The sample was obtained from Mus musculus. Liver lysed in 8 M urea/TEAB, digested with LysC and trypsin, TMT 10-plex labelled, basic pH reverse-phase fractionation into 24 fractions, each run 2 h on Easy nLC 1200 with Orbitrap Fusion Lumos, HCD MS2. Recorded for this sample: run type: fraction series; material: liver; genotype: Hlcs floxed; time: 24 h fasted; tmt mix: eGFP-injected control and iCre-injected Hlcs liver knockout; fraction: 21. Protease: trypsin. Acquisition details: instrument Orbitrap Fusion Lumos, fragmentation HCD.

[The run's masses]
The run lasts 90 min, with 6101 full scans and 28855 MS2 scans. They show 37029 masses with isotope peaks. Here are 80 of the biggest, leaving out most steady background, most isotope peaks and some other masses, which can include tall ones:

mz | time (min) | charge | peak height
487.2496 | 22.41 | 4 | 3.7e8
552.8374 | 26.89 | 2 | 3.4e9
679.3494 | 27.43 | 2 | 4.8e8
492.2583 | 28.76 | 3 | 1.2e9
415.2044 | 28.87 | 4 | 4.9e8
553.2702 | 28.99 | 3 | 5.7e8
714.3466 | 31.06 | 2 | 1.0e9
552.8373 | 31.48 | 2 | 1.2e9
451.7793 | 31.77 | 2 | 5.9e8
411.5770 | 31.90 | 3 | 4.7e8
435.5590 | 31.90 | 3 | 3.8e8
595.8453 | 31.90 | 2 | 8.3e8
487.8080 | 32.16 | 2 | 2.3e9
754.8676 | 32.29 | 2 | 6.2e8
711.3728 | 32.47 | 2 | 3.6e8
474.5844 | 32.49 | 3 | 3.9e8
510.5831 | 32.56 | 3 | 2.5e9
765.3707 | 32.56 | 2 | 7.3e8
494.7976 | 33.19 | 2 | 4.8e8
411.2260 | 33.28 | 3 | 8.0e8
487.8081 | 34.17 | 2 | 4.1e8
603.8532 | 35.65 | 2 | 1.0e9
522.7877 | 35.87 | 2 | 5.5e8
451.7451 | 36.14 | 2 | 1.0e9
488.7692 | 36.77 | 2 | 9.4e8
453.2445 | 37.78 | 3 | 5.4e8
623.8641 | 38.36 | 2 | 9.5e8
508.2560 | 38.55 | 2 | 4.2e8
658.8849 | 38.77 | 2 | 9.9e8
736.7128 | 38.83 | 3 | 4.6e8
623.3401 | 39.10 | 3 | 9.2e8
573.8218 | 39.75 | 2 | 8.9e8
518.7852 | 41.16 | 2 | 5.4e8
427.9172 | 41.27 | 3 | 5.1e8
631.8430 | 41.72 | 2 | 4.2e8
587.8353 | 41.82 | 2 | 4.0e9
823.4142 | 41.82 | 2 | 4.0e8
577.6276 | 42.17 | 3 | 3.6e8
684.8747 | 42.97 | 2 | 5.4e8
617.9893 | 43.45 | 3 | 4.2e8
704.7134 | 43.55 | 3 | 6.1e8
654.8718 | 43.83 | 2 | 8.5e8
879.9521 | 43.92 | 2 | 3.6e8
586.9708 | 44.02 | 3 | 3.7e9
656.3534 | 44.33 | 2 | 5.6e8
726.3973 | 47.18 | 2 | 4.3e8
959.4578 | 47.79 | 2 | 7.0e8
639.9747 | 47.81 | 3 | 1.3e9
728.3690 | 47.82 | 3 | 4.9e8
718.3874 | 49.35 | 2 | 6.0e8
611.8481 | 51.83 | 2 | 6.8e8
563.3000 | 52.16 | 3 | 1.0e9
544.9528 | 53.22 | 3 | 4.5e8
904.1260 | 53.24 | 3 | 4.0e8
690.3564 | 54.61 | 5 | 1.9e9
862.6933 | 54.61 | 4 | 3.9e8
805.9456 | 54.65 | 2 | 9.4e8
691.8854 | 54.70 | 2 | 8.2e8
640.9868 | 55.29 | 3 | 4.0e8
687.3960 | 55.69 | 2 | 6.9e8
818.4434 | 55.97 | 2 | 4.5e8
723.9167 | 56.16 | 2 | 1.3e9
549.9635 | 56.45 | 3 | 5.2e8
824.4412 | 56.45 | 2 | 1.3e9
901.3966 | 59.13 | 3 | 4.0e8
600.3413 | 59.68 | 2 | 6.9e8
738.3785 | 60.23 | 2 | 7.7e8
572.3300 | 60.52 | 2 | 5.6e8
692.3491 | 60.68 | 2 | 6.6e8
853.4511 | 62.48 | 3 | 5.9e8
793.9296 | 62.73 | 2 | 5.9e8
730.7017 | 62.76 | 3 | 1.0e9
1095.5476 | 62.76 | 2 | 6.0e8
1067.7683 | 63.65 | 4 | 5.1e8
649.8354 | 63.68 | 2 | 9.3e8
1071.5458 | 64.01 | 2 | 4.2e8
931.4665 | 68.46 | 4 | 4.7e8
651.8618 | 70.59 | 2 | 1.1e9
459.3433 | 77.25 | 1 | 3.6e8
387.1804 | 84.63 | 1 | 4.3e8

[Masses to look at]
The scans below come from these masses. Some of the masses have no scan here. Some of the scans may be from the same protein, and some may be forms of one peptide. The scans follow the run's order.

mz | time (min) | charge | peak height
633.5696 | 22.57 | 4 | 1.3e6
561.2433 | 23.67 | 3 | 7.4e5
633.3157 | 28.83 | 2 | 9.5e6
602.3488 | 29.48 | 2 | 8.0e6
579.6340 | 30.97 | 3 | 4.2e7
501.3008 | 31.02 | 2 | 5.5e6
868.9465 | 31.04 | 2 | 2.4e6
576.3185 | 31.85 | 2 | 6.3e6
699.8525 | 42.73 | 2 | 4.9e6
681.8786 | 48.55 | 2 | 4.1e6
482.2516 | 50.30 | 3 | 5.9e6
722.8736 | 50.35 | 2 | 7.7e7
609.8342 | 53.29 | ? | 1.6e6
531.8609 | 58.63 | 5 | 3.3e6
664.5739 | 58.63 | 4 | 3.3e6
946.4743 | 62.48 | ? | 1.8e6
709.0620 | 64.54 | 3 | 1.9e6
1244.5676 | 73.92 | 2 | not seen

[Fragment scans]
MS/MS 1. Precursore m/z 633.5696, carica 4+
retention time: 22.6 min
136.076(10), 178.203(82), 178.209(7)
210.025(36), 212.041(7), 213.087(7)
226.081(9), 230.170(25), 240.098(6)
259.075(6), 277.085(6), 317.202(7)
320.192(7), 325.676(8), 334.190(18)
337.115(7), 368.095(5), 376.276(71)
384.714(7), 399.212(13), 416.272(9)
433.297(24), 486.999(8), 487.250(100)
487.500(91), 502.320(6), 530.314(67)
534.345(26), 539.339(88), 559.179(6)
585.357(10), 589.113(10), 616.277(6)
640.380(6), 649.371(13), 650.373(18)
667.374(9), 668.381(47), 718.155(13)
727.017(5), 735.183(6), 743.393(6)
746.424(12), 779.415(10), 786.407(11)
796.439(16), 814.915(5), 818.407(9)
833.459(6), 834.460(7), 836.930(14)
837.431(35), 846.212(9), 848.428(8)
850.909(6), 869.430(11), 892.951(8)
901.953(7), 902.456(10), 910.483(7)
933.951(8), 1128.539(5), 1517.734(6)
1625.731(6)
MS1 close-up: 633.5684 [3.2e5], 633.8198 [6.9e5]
Putative IDs:
- [+229.1629]-SVNHETSGGRPM[+15.9949]AESPDTGK[+229.1629]: very high, 99%
Source protein: SH3 domain-containing protein 19 (Sh3d19, Q91X43)
Assigned peaks:
| m/z | ion |
|---|---|
| 230.170 | intact tag |
| 317.202 | b1 |
| 325.676 | b4-NH3(2+) |
| 334.190 | b4(2+) |
| 376.276 | y1 |
| 416.272 | b2 |
| 433.297 | y2 |
| 502.320 | a3 |
| 530.314 | b3 |
| 534.345 | y3 |
| 649.371 | y4 |
| 667.374 | b4 |
| 746.424 | y5 |
| 833.459 | y6 |

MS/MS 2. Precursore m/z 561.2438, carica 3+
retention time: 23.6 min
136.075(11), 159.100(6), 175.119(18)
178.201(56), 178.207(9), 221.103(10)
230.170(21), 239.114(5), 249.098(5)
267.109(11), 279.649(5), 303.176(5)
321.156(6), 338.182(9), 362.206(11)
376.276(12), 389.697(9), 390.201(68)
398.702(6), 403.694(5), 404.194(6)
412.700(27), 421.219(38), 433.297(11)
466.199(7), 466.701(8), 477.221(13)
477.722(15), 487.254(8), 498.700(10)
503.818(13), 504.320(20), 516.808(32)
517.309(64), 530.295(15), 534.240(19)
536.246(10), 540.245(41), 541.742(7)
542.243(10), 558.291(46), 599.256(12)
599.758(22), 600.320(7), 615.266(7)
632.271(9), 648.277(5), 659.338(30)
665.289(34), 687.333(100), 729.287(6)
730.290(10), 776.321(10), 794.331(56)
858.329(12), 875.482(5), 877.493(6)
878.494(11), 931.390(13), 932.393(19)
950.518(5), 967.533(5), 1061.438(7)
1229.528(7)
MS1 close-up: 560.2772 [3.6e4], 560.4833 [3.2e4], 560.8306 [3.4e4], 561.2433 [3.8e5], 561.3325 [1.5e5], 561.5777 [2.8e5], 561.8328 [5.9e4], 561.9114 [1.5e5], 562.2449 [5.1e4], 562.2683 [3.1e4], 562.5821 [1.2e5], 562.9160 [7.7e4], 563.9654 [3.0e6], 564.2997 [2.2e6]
Putative IDs:
- [+229.1629]-C[+57.0215]PAEHEEDM[+15.9949]YR: very high, 99%
Source protein: Ubiquitin thioesterase otulin (Otulin, Q3UCV8)
Assigned peaks:
| m/z | ion |
|---|---|
| 136.075 | imm. Y |
| 175.119 | y1 |
| 230.170 | intact tag |
| 321.156 | y2-NH3 |
| 338.182 | y2 |
| 362.206 | a1 |
| 390.201 | b1 |
| 403.694 | b5-H2O(2+) |
| 412.700 | b5(2+) |
| 421.219 | y3-CH4SO |
| 477.221 | b6(2+) |
| 477.722 | b6(2+) M+1 |
| 487.254 | b2 |
| 530.295 | a3 |
| 536.246 | y4-CH4SO |
| 541.742 | b7(2+) |
| 558.291 | b3 |
| 599.256 | b8(2+) |
| 659.338 | a4 |
| 665.289 | y5-CH4SO |
| 687.333 | b4 |
| 729.287 | y5 |
| 794.331 | y6-CH4SO |
| 858.329 | y6 |
| 931.390 | y7-CH4SO |

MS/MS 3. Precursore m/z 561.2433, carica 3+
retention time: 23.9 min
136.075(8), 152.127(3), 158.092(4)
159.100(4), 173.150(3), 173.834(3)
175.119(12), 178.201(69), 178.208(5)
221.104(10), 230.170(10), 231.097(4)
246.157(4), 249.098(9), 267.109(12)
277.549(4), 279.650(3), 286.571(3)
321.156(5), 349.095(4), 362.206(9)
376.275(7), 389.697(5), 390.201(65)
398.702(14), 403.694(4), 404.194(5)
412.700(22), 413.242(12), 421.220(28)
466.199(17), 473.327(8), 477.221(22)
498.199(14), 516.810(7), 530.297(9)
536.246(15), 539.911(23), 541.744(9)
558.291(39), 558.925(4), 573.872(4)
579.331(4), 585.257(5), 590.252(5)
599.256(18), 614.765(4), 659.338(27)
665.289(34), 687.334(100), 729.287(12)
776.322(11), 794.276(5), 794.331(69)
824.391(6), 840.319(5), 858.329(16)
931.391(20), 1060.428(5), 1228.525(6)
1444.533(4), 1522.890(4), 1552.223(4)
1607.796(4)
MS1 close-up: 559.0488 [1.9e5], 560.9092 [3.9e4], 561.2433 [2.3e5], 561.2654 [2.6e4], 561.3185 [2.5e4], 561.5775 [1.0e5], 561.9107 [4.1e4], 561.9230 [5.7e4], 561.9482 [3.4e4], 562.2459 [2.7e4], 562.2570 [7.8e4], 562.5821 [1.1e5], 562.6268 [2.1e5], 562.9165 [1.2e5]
The same precursor as scan 2 and at about the same time. The peaks in common include that scan's b4, b5(2+), b6(2+), b7(2+), b8(2+), y1, y5 and y6.
Putative IDs:
- [+229.1629]-C[+57.0215]PAEHEEDM[+15.9949]YR: very high, 99%
Source protein: Ubiquitin thioesterase otulin (Otulin, Q3UCV8)
Assigned peaks:
| m/z | ion |
|---|---|
| 136.075 | imm. Y |
| 158.092 | y1-NH3 |
| 175.119 | y1 |
| 230.170 | intact tag |
| 249.098 | int. EH-H2O |
| 267.109 | int. EH |
| 321.156 | y2-NH3 |
| 362.206 | a1 |
| 390.201 | b1 |
| 403.694 | b5-H2O(2+) |
| 412.700 | b5(2+) |
| 421.220 | y3-CH4SO |
| 466.199 | y7-CH4SO(2+) |
| 477.221 | b6(2+) |
| 498.199 | y7(2+) |
| 530.297 | a3 |
| 536.246 | y4-CH4SO |
| 539.911 | parent-CH4SO(3+) |
| 541.744 | b7(2+) |
| 558.291 | b3 |
| 590.252 | b8-H2O(2+) |
| 599.256 | b8(2+) |
| 659.338 | a4 |
| 665.289 | y5-CH4SO |
| 687.334 | b4 |
| 729.287 | y5 |
| 794.331 | y6-CH4SO |
| 824.391 | b5 |
| 840.319 | y6-H2O |
| 858.329 | y6 |
| 931.391 | y7-CH4SO |
| 1060.428 | y8-CH4SO |
| 1228.525 | y10-CH4SO |

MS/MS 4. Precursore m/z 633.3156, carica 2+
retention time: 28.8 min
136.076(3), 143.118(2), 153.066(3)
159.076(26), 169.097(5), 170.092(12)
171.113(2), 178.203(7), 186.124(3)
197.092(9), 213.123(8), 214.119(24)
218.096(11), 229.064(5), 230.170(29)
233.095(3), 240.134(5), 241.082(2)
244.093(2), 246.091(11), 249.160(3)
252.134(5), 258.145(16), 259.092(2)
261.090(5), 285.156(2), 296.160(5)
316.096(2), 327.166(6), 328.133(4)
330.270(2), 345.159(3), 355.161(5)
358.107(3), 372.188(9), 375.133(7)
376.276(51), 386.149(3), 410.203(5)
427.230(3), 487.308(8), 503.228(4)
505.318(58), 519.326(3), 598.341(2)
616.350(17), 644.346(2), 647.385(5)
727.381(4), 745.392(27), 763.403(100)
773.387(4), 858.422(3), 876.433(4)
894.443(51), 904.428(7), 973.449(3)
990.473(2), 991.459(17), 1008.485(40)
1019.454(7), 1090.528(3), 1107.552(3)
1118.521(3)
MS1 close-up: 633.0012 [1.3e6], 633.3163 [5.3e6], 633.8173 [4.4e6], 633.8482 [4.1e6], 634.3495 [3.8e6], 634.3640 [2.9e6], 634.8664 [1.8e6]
Putative IDs:
- SAVNMEEEK[+229.1629]: very high, 99%
Source protein: Alpha-mannosidase 2 (Man2a1, P27046)
Assigned peaks:
| m/z | ion |
|---|---|
| 143.118 | int. AV-CO |
| 159.076 | b2 |
| 171.113 | int. AV |
| 186.124 | int. VN-CO |
| 214.119 | int. VN |
| 218.096 | int. NM-CO |
| 230.170 | intact tag |
| 233.095 | int. ME-CO |
| 240.134 | b3-H2O |
| 241.082 | int. EE-H2O |
| 246.091 | int. NM |
| 258.145 | b3 |
| 259.092 | int. EE |
| 261.090 | int. ME |
| 285.156 | int. AVN |
| 345.159 | int. VNM |
| 355.161 | b4-NH3 |
| 372.188 | b4 |
| 375.133 | int. NME |
| 376.276 | y1 |
| 487.308 | y2-H2O |
| 503.228 | b5 |
| 505.318 | y2 |
| 616.350 | y3-H2O |
| 745.392 | y4-H2O |
| 763.403 | y4 |
| 876.433 | y5-H2O |
| 894.443 | y5 |
| 990.473 | y6-H2O |
| 991.459 | y6-NH3 |
| 1008.485 | y6 |
| 1090.528 | y7-NH3 |
| 1107.552 | y7 |

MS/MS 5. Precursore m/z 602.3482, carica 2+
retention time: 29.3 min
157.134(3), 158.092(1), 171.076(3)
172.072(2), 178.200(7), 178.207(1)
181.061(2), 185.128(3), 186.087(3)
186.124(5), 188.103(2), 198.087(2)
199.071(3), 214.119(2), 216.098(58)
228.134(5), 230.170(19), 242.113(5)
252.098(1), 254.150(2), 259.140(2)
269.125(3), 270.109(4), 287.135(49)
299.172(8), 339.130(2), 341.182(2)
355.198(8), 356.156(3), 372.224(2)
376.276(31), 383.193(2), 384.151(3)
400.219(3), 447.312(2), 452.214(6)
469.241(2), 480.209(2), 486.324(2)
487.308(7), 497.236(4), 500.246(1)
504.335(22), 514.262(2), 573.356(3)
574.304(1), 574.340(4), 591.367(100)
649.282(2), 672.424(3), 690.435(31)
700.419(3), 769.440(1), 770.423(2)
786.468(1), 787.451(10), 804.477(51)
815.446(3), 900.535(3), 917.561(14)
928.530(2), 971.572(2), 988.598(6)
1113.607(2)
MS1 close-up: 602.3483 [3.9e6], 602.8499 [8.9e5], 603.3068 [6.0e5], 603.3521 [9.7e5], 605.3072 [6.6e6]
Putative IDs:
- TNALNVSQK[+229.1629]: very high, 99%
Source protein: BRISC and BRCA1-A complex member 1 (Babam1, Q3UI43)
Assigned peaks:
| m/z | ion |
|---|---|
| 157.134 | int. AL-CO |
| 158.092 | int. NA-CO |
| 185.128 | int. AL |
| 186.087 | int. NA |
| 186.124 | int. NV-CO |
| 188.103 | a2 |
| 198.087 | b2-H2O |
| 199.071 | b2-NH3 |
| 214.119 | int. NV |
| 216.098 | b2 |
| 228.134 | int. LN |
| 230.170 | intact tag |
| 259.140 | a3 |
| 269.125 | b3-H2O |
| 270.109 | b3-NH3 |
| 287.135 | b3 |
| 299.172 | int. NAL |
| 372.224 | a4 |
| 376.276 | y1 |
| 383.193 | b4-NH3 |
| 400.219 | b4 |
| 486.324 | y2-H2O |
| 487.308 | y2-NH3 |
| 497.236 | b5-NH3 |
| 504.335 | y2 |
| 514.262 | b5 |
| 573.356 | y3-H2O |
| 574.340 | y3-NH3 |
| 591.367 | y3 |
| 672.424 | y4-H2O |
| 690.435 | y4 |
| 786.468 | y5-H2O |
| 787.451 | y5-NH3 |
| 804.477 | y5 |
| 900.535 | y6-NH3 |
| 917.561 | y6 |
| 971.572 | y7-NH3 |
| 988.598 | y7 |

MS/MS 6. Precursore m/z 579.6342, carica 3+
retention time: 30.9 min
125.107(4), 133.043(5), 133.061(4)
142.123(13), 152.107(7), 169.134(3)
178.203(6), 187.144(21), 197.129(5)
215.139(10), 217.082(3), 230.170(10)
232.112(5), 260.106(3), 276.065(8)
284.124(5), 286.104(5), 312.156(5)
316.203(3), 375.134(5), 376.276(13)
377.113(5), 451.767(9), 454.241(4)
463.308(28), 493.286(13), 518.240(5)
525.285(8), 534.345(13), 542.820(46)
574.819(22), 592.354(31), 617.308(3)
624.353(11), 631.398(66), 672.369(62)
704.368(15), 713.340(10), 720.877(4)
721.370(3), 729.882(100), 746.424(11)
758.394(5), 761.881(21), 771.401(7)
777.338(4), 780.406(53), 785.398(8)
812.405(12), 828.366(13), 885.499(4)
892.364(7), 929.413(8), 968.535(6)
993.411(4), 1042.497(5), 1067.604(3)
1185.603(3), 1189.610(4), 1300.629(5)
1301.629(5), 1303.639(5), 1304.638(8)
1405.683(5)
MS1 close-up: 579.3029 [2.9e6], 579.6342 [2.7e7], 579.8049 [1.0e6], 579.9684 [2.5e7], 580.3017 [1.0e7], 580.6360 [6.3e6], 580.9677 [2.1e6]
Putative IDs:
- LTDC[+57.0215]VVM[+15.9949]RDPASK[+229.1629]: very high, 99%
Source protein: Heterogeneous nuclear ribonucleoproteins A2/B1 (Hnrnpa2b1, O88569)
Assigned peaks:
| m/z | ion |
|---|---|
| 133.043 | imm. C(cam) |
| 187.144 | a2 |
| 197.129 | b2-H2O |
| 215.139 | b2 |
| 230.170 | intact tag |
| 284.124 | int. DPA |
| 312.156 | b3-H2O |
| 316.203 | y4(2+) |
| 375.134 | int. DC[+57.0215]V |
| 376.276 | y1 |
| 377.113 | int. TDC[+57.0215] |
| 451.767 | y6(2+) |
| 463.308 | y2 |
| 493.286 | y7-CH4SO(2+) |
| 518.240 | int. VM[+15.9949]RD |
| 525.285 | y7(2+) |
| 534.345 | y3 |
| 542.820 | y8-CH4SO(2+) |
| 574.819 | y8(2+) |
| 592.354 | y9-CH4SO(2+) |
| 624.353 | y9(2+) |
| 631.398 | y4 |
| 672.369 | y10-CH4SO(2+) |
| 704.368 | y10(2+) |
| 729.882 | y11-CH4SO(2+) |
| 746.424 | y5 |
| 761.881 | y11(2+) |
| 780.406 | y12-CH4SO(2+) |
| 812.405 | y12(2+) |
| 885.499 | y6-NH3 |
| 1042.497 | b9-CH4SO |

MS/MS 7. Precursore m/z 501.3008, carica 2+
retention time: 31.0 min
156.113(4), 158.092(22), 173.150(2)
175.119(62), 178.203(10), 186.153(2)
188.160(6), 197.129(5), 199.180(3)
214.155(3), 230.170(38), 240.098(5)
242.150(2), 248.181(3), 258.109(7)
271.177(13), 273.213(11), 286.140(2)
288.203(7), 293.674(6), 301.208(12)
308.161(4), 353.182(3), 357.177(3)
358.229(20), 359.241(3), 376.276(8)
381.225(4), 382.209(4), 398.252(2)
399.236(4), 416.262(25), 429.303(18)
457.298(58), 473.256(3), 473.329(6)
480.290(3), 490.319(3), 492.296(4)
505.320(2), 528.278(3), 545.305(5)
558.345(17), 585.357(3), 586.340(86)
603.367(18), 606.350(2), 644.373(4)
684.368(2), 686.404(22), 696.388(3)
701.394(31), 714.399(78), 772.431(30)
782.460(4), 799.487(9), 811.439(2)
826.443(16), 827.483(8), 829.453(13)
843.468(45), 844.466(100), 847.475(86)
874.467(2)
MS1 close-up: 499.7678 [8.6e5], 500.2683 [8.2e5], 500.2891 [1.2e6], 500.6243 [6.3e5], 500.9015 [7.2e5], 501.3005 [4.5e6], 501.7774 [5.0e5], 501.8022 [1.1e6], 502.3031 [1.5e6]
Putative IDs:
- [+229.1629]-AGVEQLR: very high, 99%
Source protein: Phosphatidylglycerophosphatase and protein-tyrosine phosphatase 1 (Ptpmt1, Q66GT5)
Assigned peaks:
| m/z | ion |
|---|---|
| 158.092 | y1-NH3 |
| 175.119 | y1 |
| 214.155 | int. QL-CO |
| 230.170 | intact tag |
| 240.098 | int. EQ-H2O |
| 242.150 | int. QL |
| 258.109 | int. EQ |
| 271.177 | y2-NH3 |
| 273.213 | a1 |
| 286.140 | int. GVE |
| 288.203 | y2 |
| 301.208 | b1 |
| 357.177 | int. VEQ |
| 358.229 | b2 |
| 398.252 | y3-H2O |
| 399.236 | y3-NH3 |
| 416.262 | y3 |
| 429.303 | a3 |
| 457.298 | b3 |
| 492.296 | parent-H2O(2+) |
| 528.278 | y4-NH3 |
| 545.305 | y4 |
| 558.345 | a4 |
| 586.340 | b4 |
| 644.373 | y5 |
| 684.368 | y6-NH3 |
| 686.404 | a5 |
| 696.388 | b5-H2O |
| 701.394 | y6 |
| 714.399 | b5 |
| 799.487 | a6 |
| 827.483 | b6 |

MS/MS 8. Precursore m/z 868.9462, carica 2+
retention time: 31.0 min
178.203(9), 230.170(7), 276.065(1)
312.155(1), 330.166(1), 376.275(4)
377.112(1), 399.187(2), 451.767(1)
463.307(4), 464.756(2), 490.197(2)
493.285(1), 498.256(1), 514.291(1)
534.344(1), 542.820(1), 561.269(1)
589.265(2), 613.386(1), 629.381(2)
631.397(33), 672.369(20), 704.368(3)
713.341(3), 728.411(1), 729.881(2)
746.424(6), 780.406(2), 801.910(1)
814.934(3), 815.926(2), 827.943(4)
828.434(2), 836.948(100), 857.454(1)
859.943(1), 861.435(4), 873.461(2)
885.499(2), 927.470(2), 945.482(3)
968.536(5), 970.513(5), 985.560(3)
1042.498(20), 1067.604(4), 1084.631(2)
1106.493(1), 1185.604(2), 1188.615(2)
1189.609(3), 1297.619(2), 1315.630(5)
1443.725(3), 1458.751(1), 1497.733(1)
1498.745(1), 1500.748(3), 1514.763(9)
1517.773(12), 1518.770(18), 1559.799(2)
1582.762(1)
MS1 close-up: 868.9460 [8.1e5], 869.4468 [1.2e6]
The same neutral mass as scan 6, in a different charge state and at about the same time. Recurring here: that scan's y1, y2, y3, y4, y5, y6(2+) and y10(2+).
Putative IDs:
- LTDC[+57.0215]VVM[+15.9949]RDPASK[+229.1629]: very high, 99%
Source protein: Heterogeneous nuclear ribonucleoproteins A2/B1 (Hnrnpa2b1, O88569)
Assigned peaks:
| m/z | ion |
|---|---|
| 230.170 | intact tag |
| 312.155 | b3-H2O |
| 330.166 | b3 |
| 376.275 | y1 |
| 451.767 | y6(2+) |
| 463.307 | y2 |
| 490.197 | b4 |
| 534.344 | y3 |
| 561.269 | a5 |
| 589.265 | b5 |
| 613.386 | y4-H2O |
| 631.397 | y4 |
| 672.369 | y10-CH4SO(2+) |
| 704.368 | y10(2+) |
| 728.411 | y5-H2O |
| 746.424 | y5 |
| 836.948 | parent-CH4SO(2+) |
| 859.943 | parent-H2O(2+) |
| 885.499 | y6-NH3 |
| 927.470 | b8-CH4SO |
| 985.560 | y7-CH4SO |
| 1042.498 | b9-CH4SO |
| 1084.631 | y8-CH4SO |
| 1106.493 | b9 |
| 1297.619 | b12-CH4SO |
| 1458.751 | y11-CH4SO |
| 1559.799 | y12-CH4SO |

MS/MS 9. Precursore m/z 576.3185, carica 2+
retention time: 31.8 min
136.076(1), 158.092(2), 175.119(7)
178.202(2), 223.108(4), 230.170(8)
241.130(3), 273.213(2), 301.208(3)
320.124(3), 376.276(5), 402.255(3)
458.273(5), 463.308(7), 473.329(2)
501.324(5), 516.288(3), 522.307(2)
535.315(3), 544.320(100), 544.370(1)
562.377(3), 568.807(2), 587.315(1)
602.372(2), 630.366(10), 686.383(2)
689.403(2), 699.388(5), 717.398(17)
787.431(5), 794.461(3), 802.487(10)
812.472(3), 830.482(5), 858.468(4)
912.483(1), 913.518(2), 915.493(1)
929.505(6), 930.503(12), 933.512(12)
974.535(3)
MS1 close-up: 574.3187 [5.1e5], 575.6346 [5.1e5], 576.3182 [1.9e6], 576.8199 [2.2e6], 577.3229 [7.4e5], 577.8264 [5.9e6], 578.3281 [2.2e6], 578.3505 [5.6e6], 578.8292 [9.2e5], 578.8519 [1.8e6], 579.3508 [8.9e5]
Putative IDs:
- [+229.1629]-ATVESIM[+15.9949]R: very high, 99%
Source protein: Phosphatidate phosphatase LPIN1 (Lpin1, Q91ZP3)
Assigned peaks:
| m/z | ion |
|---|---|
| 158.092 | y1-NH3 |
| 175.119 | y1 |
| 230.170 | intact tag |
| 273.213 | a1 |
| 301.208 | b1 |
| 402.255 | b2 |
| 458.273 | y4-CH4SO |
| 473.329 | a3 |
| 501.324 | b3 |
| 544.320 | parent-CH4SO(2+) |
| 587.315 | y5-CH4SO |
| 602.372 | a4 |
| 630.366 | b4 |
| 686.383 | y6-CH4SO |
| 689.403 | a5 |
| 699.388 | b5-H2O |
| 717.398 | b5 |
| 787.431 | y7-CH4SO |
| 802.487 | a6 |
| 812.472 | b6-H2O |
| 830.482 | b6 |
| 913.518 | b7-CH4SO |

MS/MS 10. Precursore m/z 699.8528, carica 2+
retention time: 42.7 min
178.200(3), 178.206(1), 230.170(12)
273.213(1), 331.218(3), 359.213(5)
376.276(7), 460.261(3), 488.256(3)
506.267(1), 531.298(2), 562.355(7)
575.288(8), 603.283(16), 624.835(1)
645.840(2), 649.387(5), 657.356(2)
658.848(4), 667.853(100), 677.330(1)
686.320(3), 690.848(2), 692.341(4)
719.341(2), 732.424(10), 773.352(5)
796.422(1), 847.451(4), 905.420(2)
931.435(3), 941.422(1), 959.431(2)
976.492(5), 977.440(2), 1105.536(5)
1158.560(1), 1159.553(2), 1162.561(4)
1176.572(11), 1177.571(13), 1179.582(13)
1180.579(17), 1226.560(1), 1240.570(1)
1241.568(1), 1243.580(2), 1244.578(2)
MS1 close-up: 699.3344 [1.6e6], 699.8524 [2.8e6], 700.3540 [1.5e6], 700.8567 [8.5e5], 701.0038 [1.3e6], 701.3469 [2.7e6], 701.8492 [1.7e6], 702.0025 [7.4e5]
Putative IDs:
- [+229.1629]-EEDM[+15.9949]SWK[+229.1629]: very high, 99%
Source protein: BRISC and BRCA1-A complex member 1 (Babam1, Q3UI43)
Assigned peaks:
| m/z | ion |
|---|---|
| 230.170 | intact tag |
| 331.218 | a1 |
| 359.213 | b1 |
| 376.276 | y1 |
| 460.261 | a2 |
| 488.256 | b2 |
| 562.355 | y2 |
| 575.288 | a3 |
| 603.283 | b3 |
| 649.387 | y3 |
| 667.853 | parent-CH4SO(2+) |
| 686.320 | b4-CH4SO |
| 690.848 | parent-H2O(2+) |
| 732.424 | y4-CH4SO |
| 773.352 | b5-CH4SO |
| 796.422 | y4 |
| 847.451 | y5-CH4SO |
| 959.431 | b6-CH4SO |
| 976.492 | y6-CH4SO |

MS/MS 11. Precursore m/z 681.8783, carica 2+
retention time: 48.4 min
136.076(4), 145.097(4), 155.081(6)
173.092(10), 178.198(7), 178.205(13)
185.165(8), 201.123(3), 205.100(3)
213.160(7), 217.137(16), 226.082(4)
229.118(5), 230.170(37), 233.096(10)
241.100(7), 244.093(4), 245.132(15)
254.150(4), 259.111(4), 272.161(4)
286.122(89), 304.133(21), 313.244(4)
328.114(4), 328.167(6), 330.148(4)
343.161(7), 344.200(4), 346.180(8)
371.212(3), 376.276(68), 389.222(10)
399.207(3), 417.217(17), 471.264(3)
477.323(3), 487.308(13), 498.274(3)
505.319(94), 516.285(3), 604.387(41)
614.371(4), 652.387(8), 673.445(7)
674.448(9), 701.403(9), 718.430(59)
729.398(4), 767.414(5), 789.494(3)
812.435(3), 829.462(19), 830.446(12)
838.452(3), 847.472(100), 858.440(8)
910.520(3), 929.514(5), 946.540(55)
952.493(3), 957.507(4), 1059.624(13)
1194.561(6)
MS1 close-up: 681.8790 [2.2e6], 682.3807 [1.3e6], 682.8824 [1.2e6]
Putative IDs:
- ATMLVENVEK[+229.1629]: very high, 99%
Source protein: Long-chain-fatty-acid--CoA ligase 5 (Acsl5, Q8JZR0)
Assigned peaks:
| m/z | ion |
|---|---|
| 145.097 | a2 |
| 155.081 | b2-H2O |
| 173.092 | b2 |
| 185.165 | int. LV-CO |
| 201.123 | int. VE-CO |
| 205.100 | int. TM-CO |
| 213.160 | int. LV |
| 217.137 | int. ML-CO |
| 226.082 | int. EN-H2O |
| 229.118 | int. VE |
| 230.170 | intact tag |
| 233.096 | int. TM |
| 244.093 | int. EN |
| 245.132 | int. ML |
| 286.122 | b3-H2O |
| 304.133 | b3 |
| 328.167 | int. TML-H2O |
| 343.161 | int. VEN |
| 344.200 | int. MLV |
| 346.180 | int. TML |
| 376.276 | y1 |
| 389.222 | a4 |
| 399.207 | b4-H2O |
| 417.217 | b4 |
| 487.308 | y2-H2O |
| 498.274 | b5-H2O |
| 505.319 | y2 |
| 516.285 | b5 |
| 604.387 | y3 |
| 701.403 | y4-NH3 |
| 718.430 | y4 |
| 829.462 | y5-H2O |
| 830.446 | y5-NH3 |
| 847.472 | y5 |
| 858.440 | b8 |
| 929.514 | y6-NH3 |
| 946.540 | y6 |
| 1059.624 | y7 |

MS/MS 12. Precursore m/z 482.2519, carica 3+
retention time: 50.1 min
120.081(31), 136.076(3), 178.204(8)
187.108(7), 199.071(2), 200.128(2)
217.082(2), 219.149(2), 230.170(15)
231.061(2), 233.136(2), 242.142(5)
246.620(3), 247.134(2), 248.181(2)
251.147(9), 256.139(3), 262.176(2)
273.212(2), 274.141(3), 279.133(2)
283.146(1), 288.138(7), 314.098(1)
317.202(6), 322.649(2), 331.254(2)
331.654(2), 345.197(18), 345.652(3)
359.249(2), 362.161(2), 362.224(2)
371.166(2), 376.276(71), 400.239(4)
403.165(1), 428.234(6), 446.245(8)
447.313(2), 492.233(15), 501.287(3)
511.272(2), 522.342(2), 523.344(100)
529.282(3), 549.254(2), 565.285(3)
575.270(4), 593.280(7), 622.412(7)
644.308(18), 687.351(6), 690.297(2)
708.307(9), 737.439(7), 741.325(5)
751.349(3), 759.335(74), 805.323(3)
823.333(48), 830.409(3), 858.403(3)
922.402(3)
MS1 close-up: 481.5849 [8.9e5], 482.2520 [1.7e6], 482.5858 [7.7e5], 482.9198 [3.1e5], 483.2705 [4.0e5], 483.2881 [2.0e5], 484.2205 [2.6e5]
Putative IDs:
- [+229.1629]-DM[+15.9949]TDDVFK[+229.1629]: very high, 99%
Source protein: Formimidoyltransferase-cyclodeaminase (Ftcd, Q91XD4)
Assigned peaks:
| m/z | ion |
|---|---|
| 120.081 | imm. F |
| 199.071 | int. TD-H2O |
| 217.082 | int. TD |
| 230.170 | intact tag |
| 231.061 | int. DD |
| 262.176 | y2(2+) |
| 317.202 | a1 |
| 345.197 | b1 |
| 359.249 | y1-NH3 |
| 376.276 | y1 |
| 428.234 | b2-CH4SO |
| 492.233 | b2 |
| 523.344 | y2 |
| 529.282 | b3-CH4SO |
| 565.285 | a3 |
| 575.270 | b3-H2O |
| 593.280 | b3 |
| 622.412 | y3 |
| 644.308 | b4-CH4SO |
| 690.297 | b4-H2O |
| 708.307 | b4 |
| 737.439 | y4 |
| 759.335 | b5-CH4SO |
| 805.323 | b5-H2O |
| 823.333 | b5 |
| 858.403 | b6-CH4SO |
| 922.402 | b6 |

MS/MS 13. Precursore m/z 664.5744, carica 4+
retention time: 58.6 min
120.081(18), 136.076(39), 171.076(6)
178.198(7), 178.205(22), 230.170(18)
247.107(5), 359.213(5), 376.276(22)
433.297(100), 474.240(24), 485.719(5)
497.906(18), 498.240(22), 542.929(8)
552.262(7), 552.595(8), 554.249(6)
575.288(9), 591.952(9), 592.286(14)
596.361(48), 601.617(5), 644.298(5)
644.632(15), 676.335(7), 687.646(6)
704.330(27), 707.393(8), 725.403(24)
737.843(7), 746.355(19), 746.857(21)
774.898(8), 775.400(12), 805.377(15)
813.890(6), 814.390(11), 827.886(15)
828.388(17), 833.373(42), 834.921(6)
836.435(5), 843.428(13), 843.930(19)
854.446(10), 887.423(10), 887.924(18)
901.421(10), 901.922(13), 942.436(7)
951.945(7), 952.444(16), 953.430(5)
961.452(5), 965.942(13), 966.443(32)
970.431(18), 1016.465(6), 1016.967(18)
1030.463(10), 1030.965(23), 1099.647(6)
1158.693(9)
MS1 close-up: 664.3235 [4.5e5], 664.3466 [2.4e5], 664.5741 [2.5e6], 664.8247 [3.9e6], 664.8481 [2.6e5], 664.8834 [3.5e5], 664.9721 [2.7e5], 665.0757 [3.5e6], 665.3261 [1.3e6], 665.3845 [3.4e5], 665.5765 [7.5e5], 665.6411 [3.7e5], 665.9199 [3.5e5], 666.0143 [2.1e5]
Putative IDs:
- [+229.1629]-EDTEEHHLRDYFEEYGK[+229.1629]: very high, 99%
Source protein: Heterogeneous nuclear ribonucleoproteins A2/B1 (Hnrnpa2b1, O88569)
Assigned peaks:
| m/z | ion |
|---|---|
| 120.081 | imm. F |
| 136.076 | imm. Y |
| 230.170 | intact tag |
| 359.213 | b1 |
| 376.276 | y1 |
| 433.297 | y2 |
| 474.240 | b2 |
| 485.719 | b6(2+) |
| 497.906 | b10(3+) |
| 498.240 | b10(3+) M+1 |
| 552.262 | b11(3+) |
| 552.595 | b11(3+) M+1 |
| 554.249 | b7(2+) |
| 575.288 | b3 |
| 596.361 | y3 |
| 644.298 | b13(3+) |
| 676.335 | a4 |
| 704.330 | b4 |
| 707.393 | y4-H2O |
| 725.403 | y4 |
| 737.843 | b10-NH3(2+) |
| 746.355 | b10(2+) |
| 746.857 | b10(2+) M+1 |
| 774.898 | y10(2+) |
| 775.400 | y10(2+) M+1 |
| 805.377 | a5 |
| 827.886 | b11(2+) |
| 828.388 | b11(2+) M+1 |
| 833.373 | b5 |
| 834.921 | y11-NH3(2+) |
| 836.435 | y5-H2O |
| 843.428 | y11(2+) |
| 843.930 | y11(2+) M+1 |
| 854.446 | y5 |
| 901.421 | b12(2+) |
| 901.922 | b12(2+) M+1 |
| 942.436 | a6 |
| 965.942 | b13(2+) |
| 970.431 | b6 |
| 1030.463 | b14(2+) |
| 1030.965 | b14(2+) M+1 |

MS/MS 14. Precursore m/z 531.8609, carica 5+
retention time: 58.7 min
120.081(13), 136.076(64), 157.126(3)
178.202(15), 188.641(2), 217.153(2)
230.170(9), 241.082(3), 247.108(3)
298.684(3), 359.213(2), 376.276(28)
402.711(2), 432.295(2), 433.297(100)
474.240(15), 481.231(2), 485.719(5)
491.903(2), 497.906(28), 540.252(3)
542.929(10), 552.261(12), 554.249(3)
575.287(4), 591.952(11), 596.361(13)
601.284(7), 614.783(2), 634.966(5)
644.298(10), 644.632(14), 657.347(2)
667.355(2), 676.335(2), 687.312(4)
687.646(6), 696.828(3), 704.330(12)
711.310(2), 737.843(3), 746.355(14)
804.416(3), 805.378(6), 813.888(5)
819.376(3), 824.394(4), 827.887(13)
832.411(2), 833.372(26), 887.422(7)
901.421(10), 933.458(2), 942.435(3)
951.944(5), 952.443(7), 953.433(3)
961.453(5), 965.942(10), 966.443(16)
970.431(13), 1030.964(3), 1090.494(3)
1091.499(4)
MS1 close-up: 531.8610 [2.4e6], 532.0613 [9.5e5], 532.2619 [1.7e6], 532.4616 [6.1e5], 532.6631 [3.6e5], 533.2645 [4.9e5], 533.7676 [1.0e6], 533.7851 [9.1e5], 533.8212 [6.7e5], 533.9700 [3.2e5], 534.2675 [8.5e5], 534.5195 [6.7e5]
The same neutral mass as scan 13, in a different charge state and at about the same time. Recurring here: scan 13's b11(2+), b11(3+), b12(2+), b13(2+), b13(3+), y1, y2 and y3.
Putative IDs:
- [+229.1629]-EDTEEHHLRDYFEEYGK[+229.1629]: very high, 99%
Source protein: Heterogeneous nuclear ribonucleoproteins A2/B1 (Hnrnpa2b1, O88569)
Assigned peaks:
| m/z | ion |
|---|---|
| 120.081 | imm. F |
| 136.076 | imm. Y |
| 188.641 | y1(2+) |
| 217.153 | y2(2+) |
| 230.170 | intact tag |
| 298.684 | y3(2+) |
| 359.213 | b1 |
| 376.276 | y1 |
| 433.297 | y2 |
| 474.240 | b2 |
| 485.719 | b6(2+) |
| 497.906 | b10(3+) |
| 552.261 | b11(3+) |
| 554.249 | b7(2+) |
| 575.287 | b3 |
| 596.361 | y3 |
| 601.284 | b12(3+) |
| 644.298 | b13(3+) |
| 644.632 | b13(3+) M+1 |
| 676.335 | a4 |
| 687.312 | b14(3+) |
| 687.646 | b14(3+) M+1 |
| 704.330 | b4 |
| 737.843 | b10-NH3(2+) |
| 746.355 | b10(2+) |
| 805.378 | a5 |
| 819.376 | b11-NH3(2+) |
| 827.887 | b11(2+) |
| 833.372 | b5 |
| 901.421 | b12(2+) |
| 942.435 | a6 |
| 965.942 | b13(2+) |
| 966.443 | b13(2+) M+1 |
| 970.431 | b6 |

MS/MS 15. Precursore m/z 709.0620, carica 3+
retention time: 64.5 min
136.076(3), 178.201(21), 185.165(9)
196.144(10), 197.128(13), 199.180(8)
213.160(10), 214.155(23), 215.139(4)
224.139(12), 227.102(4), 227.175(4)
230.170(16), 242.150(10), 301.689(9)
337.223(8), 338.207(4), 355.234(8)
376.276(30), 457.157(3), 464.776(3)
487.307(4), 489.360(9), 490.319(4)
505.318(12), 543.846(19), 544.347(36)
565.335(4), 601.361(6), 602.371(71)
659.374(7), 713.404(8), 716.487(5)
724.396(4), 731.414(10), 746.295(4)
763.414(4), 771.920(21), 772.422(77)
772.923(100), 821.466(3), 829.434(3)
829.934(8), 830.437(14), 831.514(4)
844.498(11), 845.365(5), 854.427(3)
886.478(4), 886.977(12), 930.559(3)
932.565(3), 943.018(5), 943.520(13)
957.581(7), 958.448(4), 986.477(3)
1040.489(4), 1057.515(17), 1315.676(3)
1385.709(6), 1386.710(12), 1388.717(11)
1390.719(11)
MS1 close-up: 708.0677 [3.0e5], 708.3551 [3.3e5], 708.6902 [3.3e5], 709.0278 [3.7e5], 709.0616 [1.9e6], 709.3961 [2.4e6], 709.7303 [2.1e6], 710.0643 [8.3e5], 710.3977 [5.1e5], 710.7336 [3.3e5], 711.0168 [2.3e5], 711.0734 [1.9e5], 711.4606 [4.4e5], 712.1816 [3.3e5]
Putative IDs:
- QLLIDPEDDVRDNILK[+229.1629]: very high, 99%
Source protein: Cadherin-2 (Cdh2, P15116) (or a close relative)
Assigned peaks:
| m/z | ion |
|---|---|
| 214.155 | a2 |
| 224.139 | b2-H2O |
| 230.170 | intact tag |
| 242.150 | b2 |
| 337.223 | b3-H2O |
| 338.207 | b3-NH3 |
| 355.234 | b3 |
| 376.276 | y1 |
| 457.157 | int. DPED |
| 489.360 | y2 |
| 543.846 | y7(2+) |
| 565.335 | b5-H2O |
| 601.361 | y8(2+) |
| 716.487 | y4 |
| 763.414 | y11-NH3(2+) |
| 771.920 | y11(2+) |
| 829.434 | y12(2+) |
| 831.514 | y5 |

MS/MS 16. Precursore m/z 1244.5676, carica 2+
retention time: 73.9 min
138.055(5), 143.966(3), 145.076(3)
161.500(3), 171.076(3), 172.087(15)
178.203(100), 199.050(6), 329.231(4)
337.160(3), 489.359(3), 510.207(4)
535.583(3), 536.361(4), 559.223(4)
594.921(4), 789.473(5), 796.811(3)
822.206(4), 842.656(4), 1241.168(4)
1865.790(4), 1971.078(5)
Putative IDs: unidentified

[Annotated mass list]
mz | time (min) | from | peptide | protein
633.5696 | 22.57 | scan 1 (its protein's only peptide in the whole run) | [+229.1629]-SVNHETSGGRPM[+15.9949]AESPDTGK[+229.1629] | Sh3d19 (rests on one peptide)
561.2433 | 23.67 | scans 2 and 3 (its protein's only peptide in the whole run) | [+229.1629]-C[+57.0215]PAEHEEDM[+15.9949]YR | Otulin (rests on one peptide)
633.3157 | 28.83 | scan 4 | SAVNMEEEK[+229.1629] | Man2a1
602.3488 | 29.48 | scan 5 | TNALNVSQK[+229.1629] | Babam1
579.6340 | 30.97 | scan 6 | LTDC[+57.0215]VVM[+15.9949]RDPASK[+229.1629] | Hnrnpa2b1
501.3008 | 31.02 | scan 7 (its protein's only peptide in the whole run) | [+229.1629]-AGVEQLR | Ptpmt1 (rests on one peptide)
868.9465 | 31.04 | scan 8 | LTDC[+57.0215]VVM[+15.9949]RDPASK[+229.1629] | Hnrnpa2b1
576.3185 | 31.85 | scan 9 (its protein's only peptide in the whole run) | [+229.1629]-ATVESIM[+15.9949]R | Lpin1 (rests on one peptide)
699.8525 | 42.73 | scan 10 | [+229.1629]-EEDM[+15.9949]SWK[+229.1629] | Babam1
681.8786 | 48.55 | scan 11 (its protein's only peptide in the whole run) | ATMLVENVEK[+229.1629] | Acsl5 (rests on one peptide)
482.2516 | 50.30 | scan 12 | [+229.1629]-DM[+15.9949]TDDVFK[+229.1629] | Ftcd
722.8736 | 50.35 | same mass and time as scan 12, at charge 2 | [+229.1629]-DM[+15.9949]TDDVFK[+229.1629] | Ftcd
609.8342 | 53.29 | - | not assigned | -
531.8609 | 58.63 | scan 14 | [+229.1629]-EDTEEHHLRDYFEEYGK[+229.1629] | Hnrnpa2b1
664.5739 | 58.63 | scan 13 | [+229.1629]-EDTEEHHLRDYFEEYGK[+229.1629] | Hnrnpa2b1
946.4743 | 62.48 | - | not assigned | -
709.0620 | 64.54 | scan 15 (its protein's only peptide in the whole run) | QLLIDPEDDVRDNILK[+229.1629] | Cdh2 (or a close relative) (rests on one peptide)
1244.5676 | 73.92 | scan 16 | not assigned | -

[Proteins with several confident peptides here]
- Scans 5 and 10: 2 peptides of BRISC and BRCA1-A complex member 1 (Babam1, Q3UI43). These scans cover residues 122-130 and 260-266 of its 333 residues.
- Scans 6, 8, 13 and 14: 2 peptides of Heterogeneous nuclear ribonucleoproteins A2/B1 (Hnrnpa2b1, O88569). These scans cover residues 47-59 and 121-137 of its 353 residues.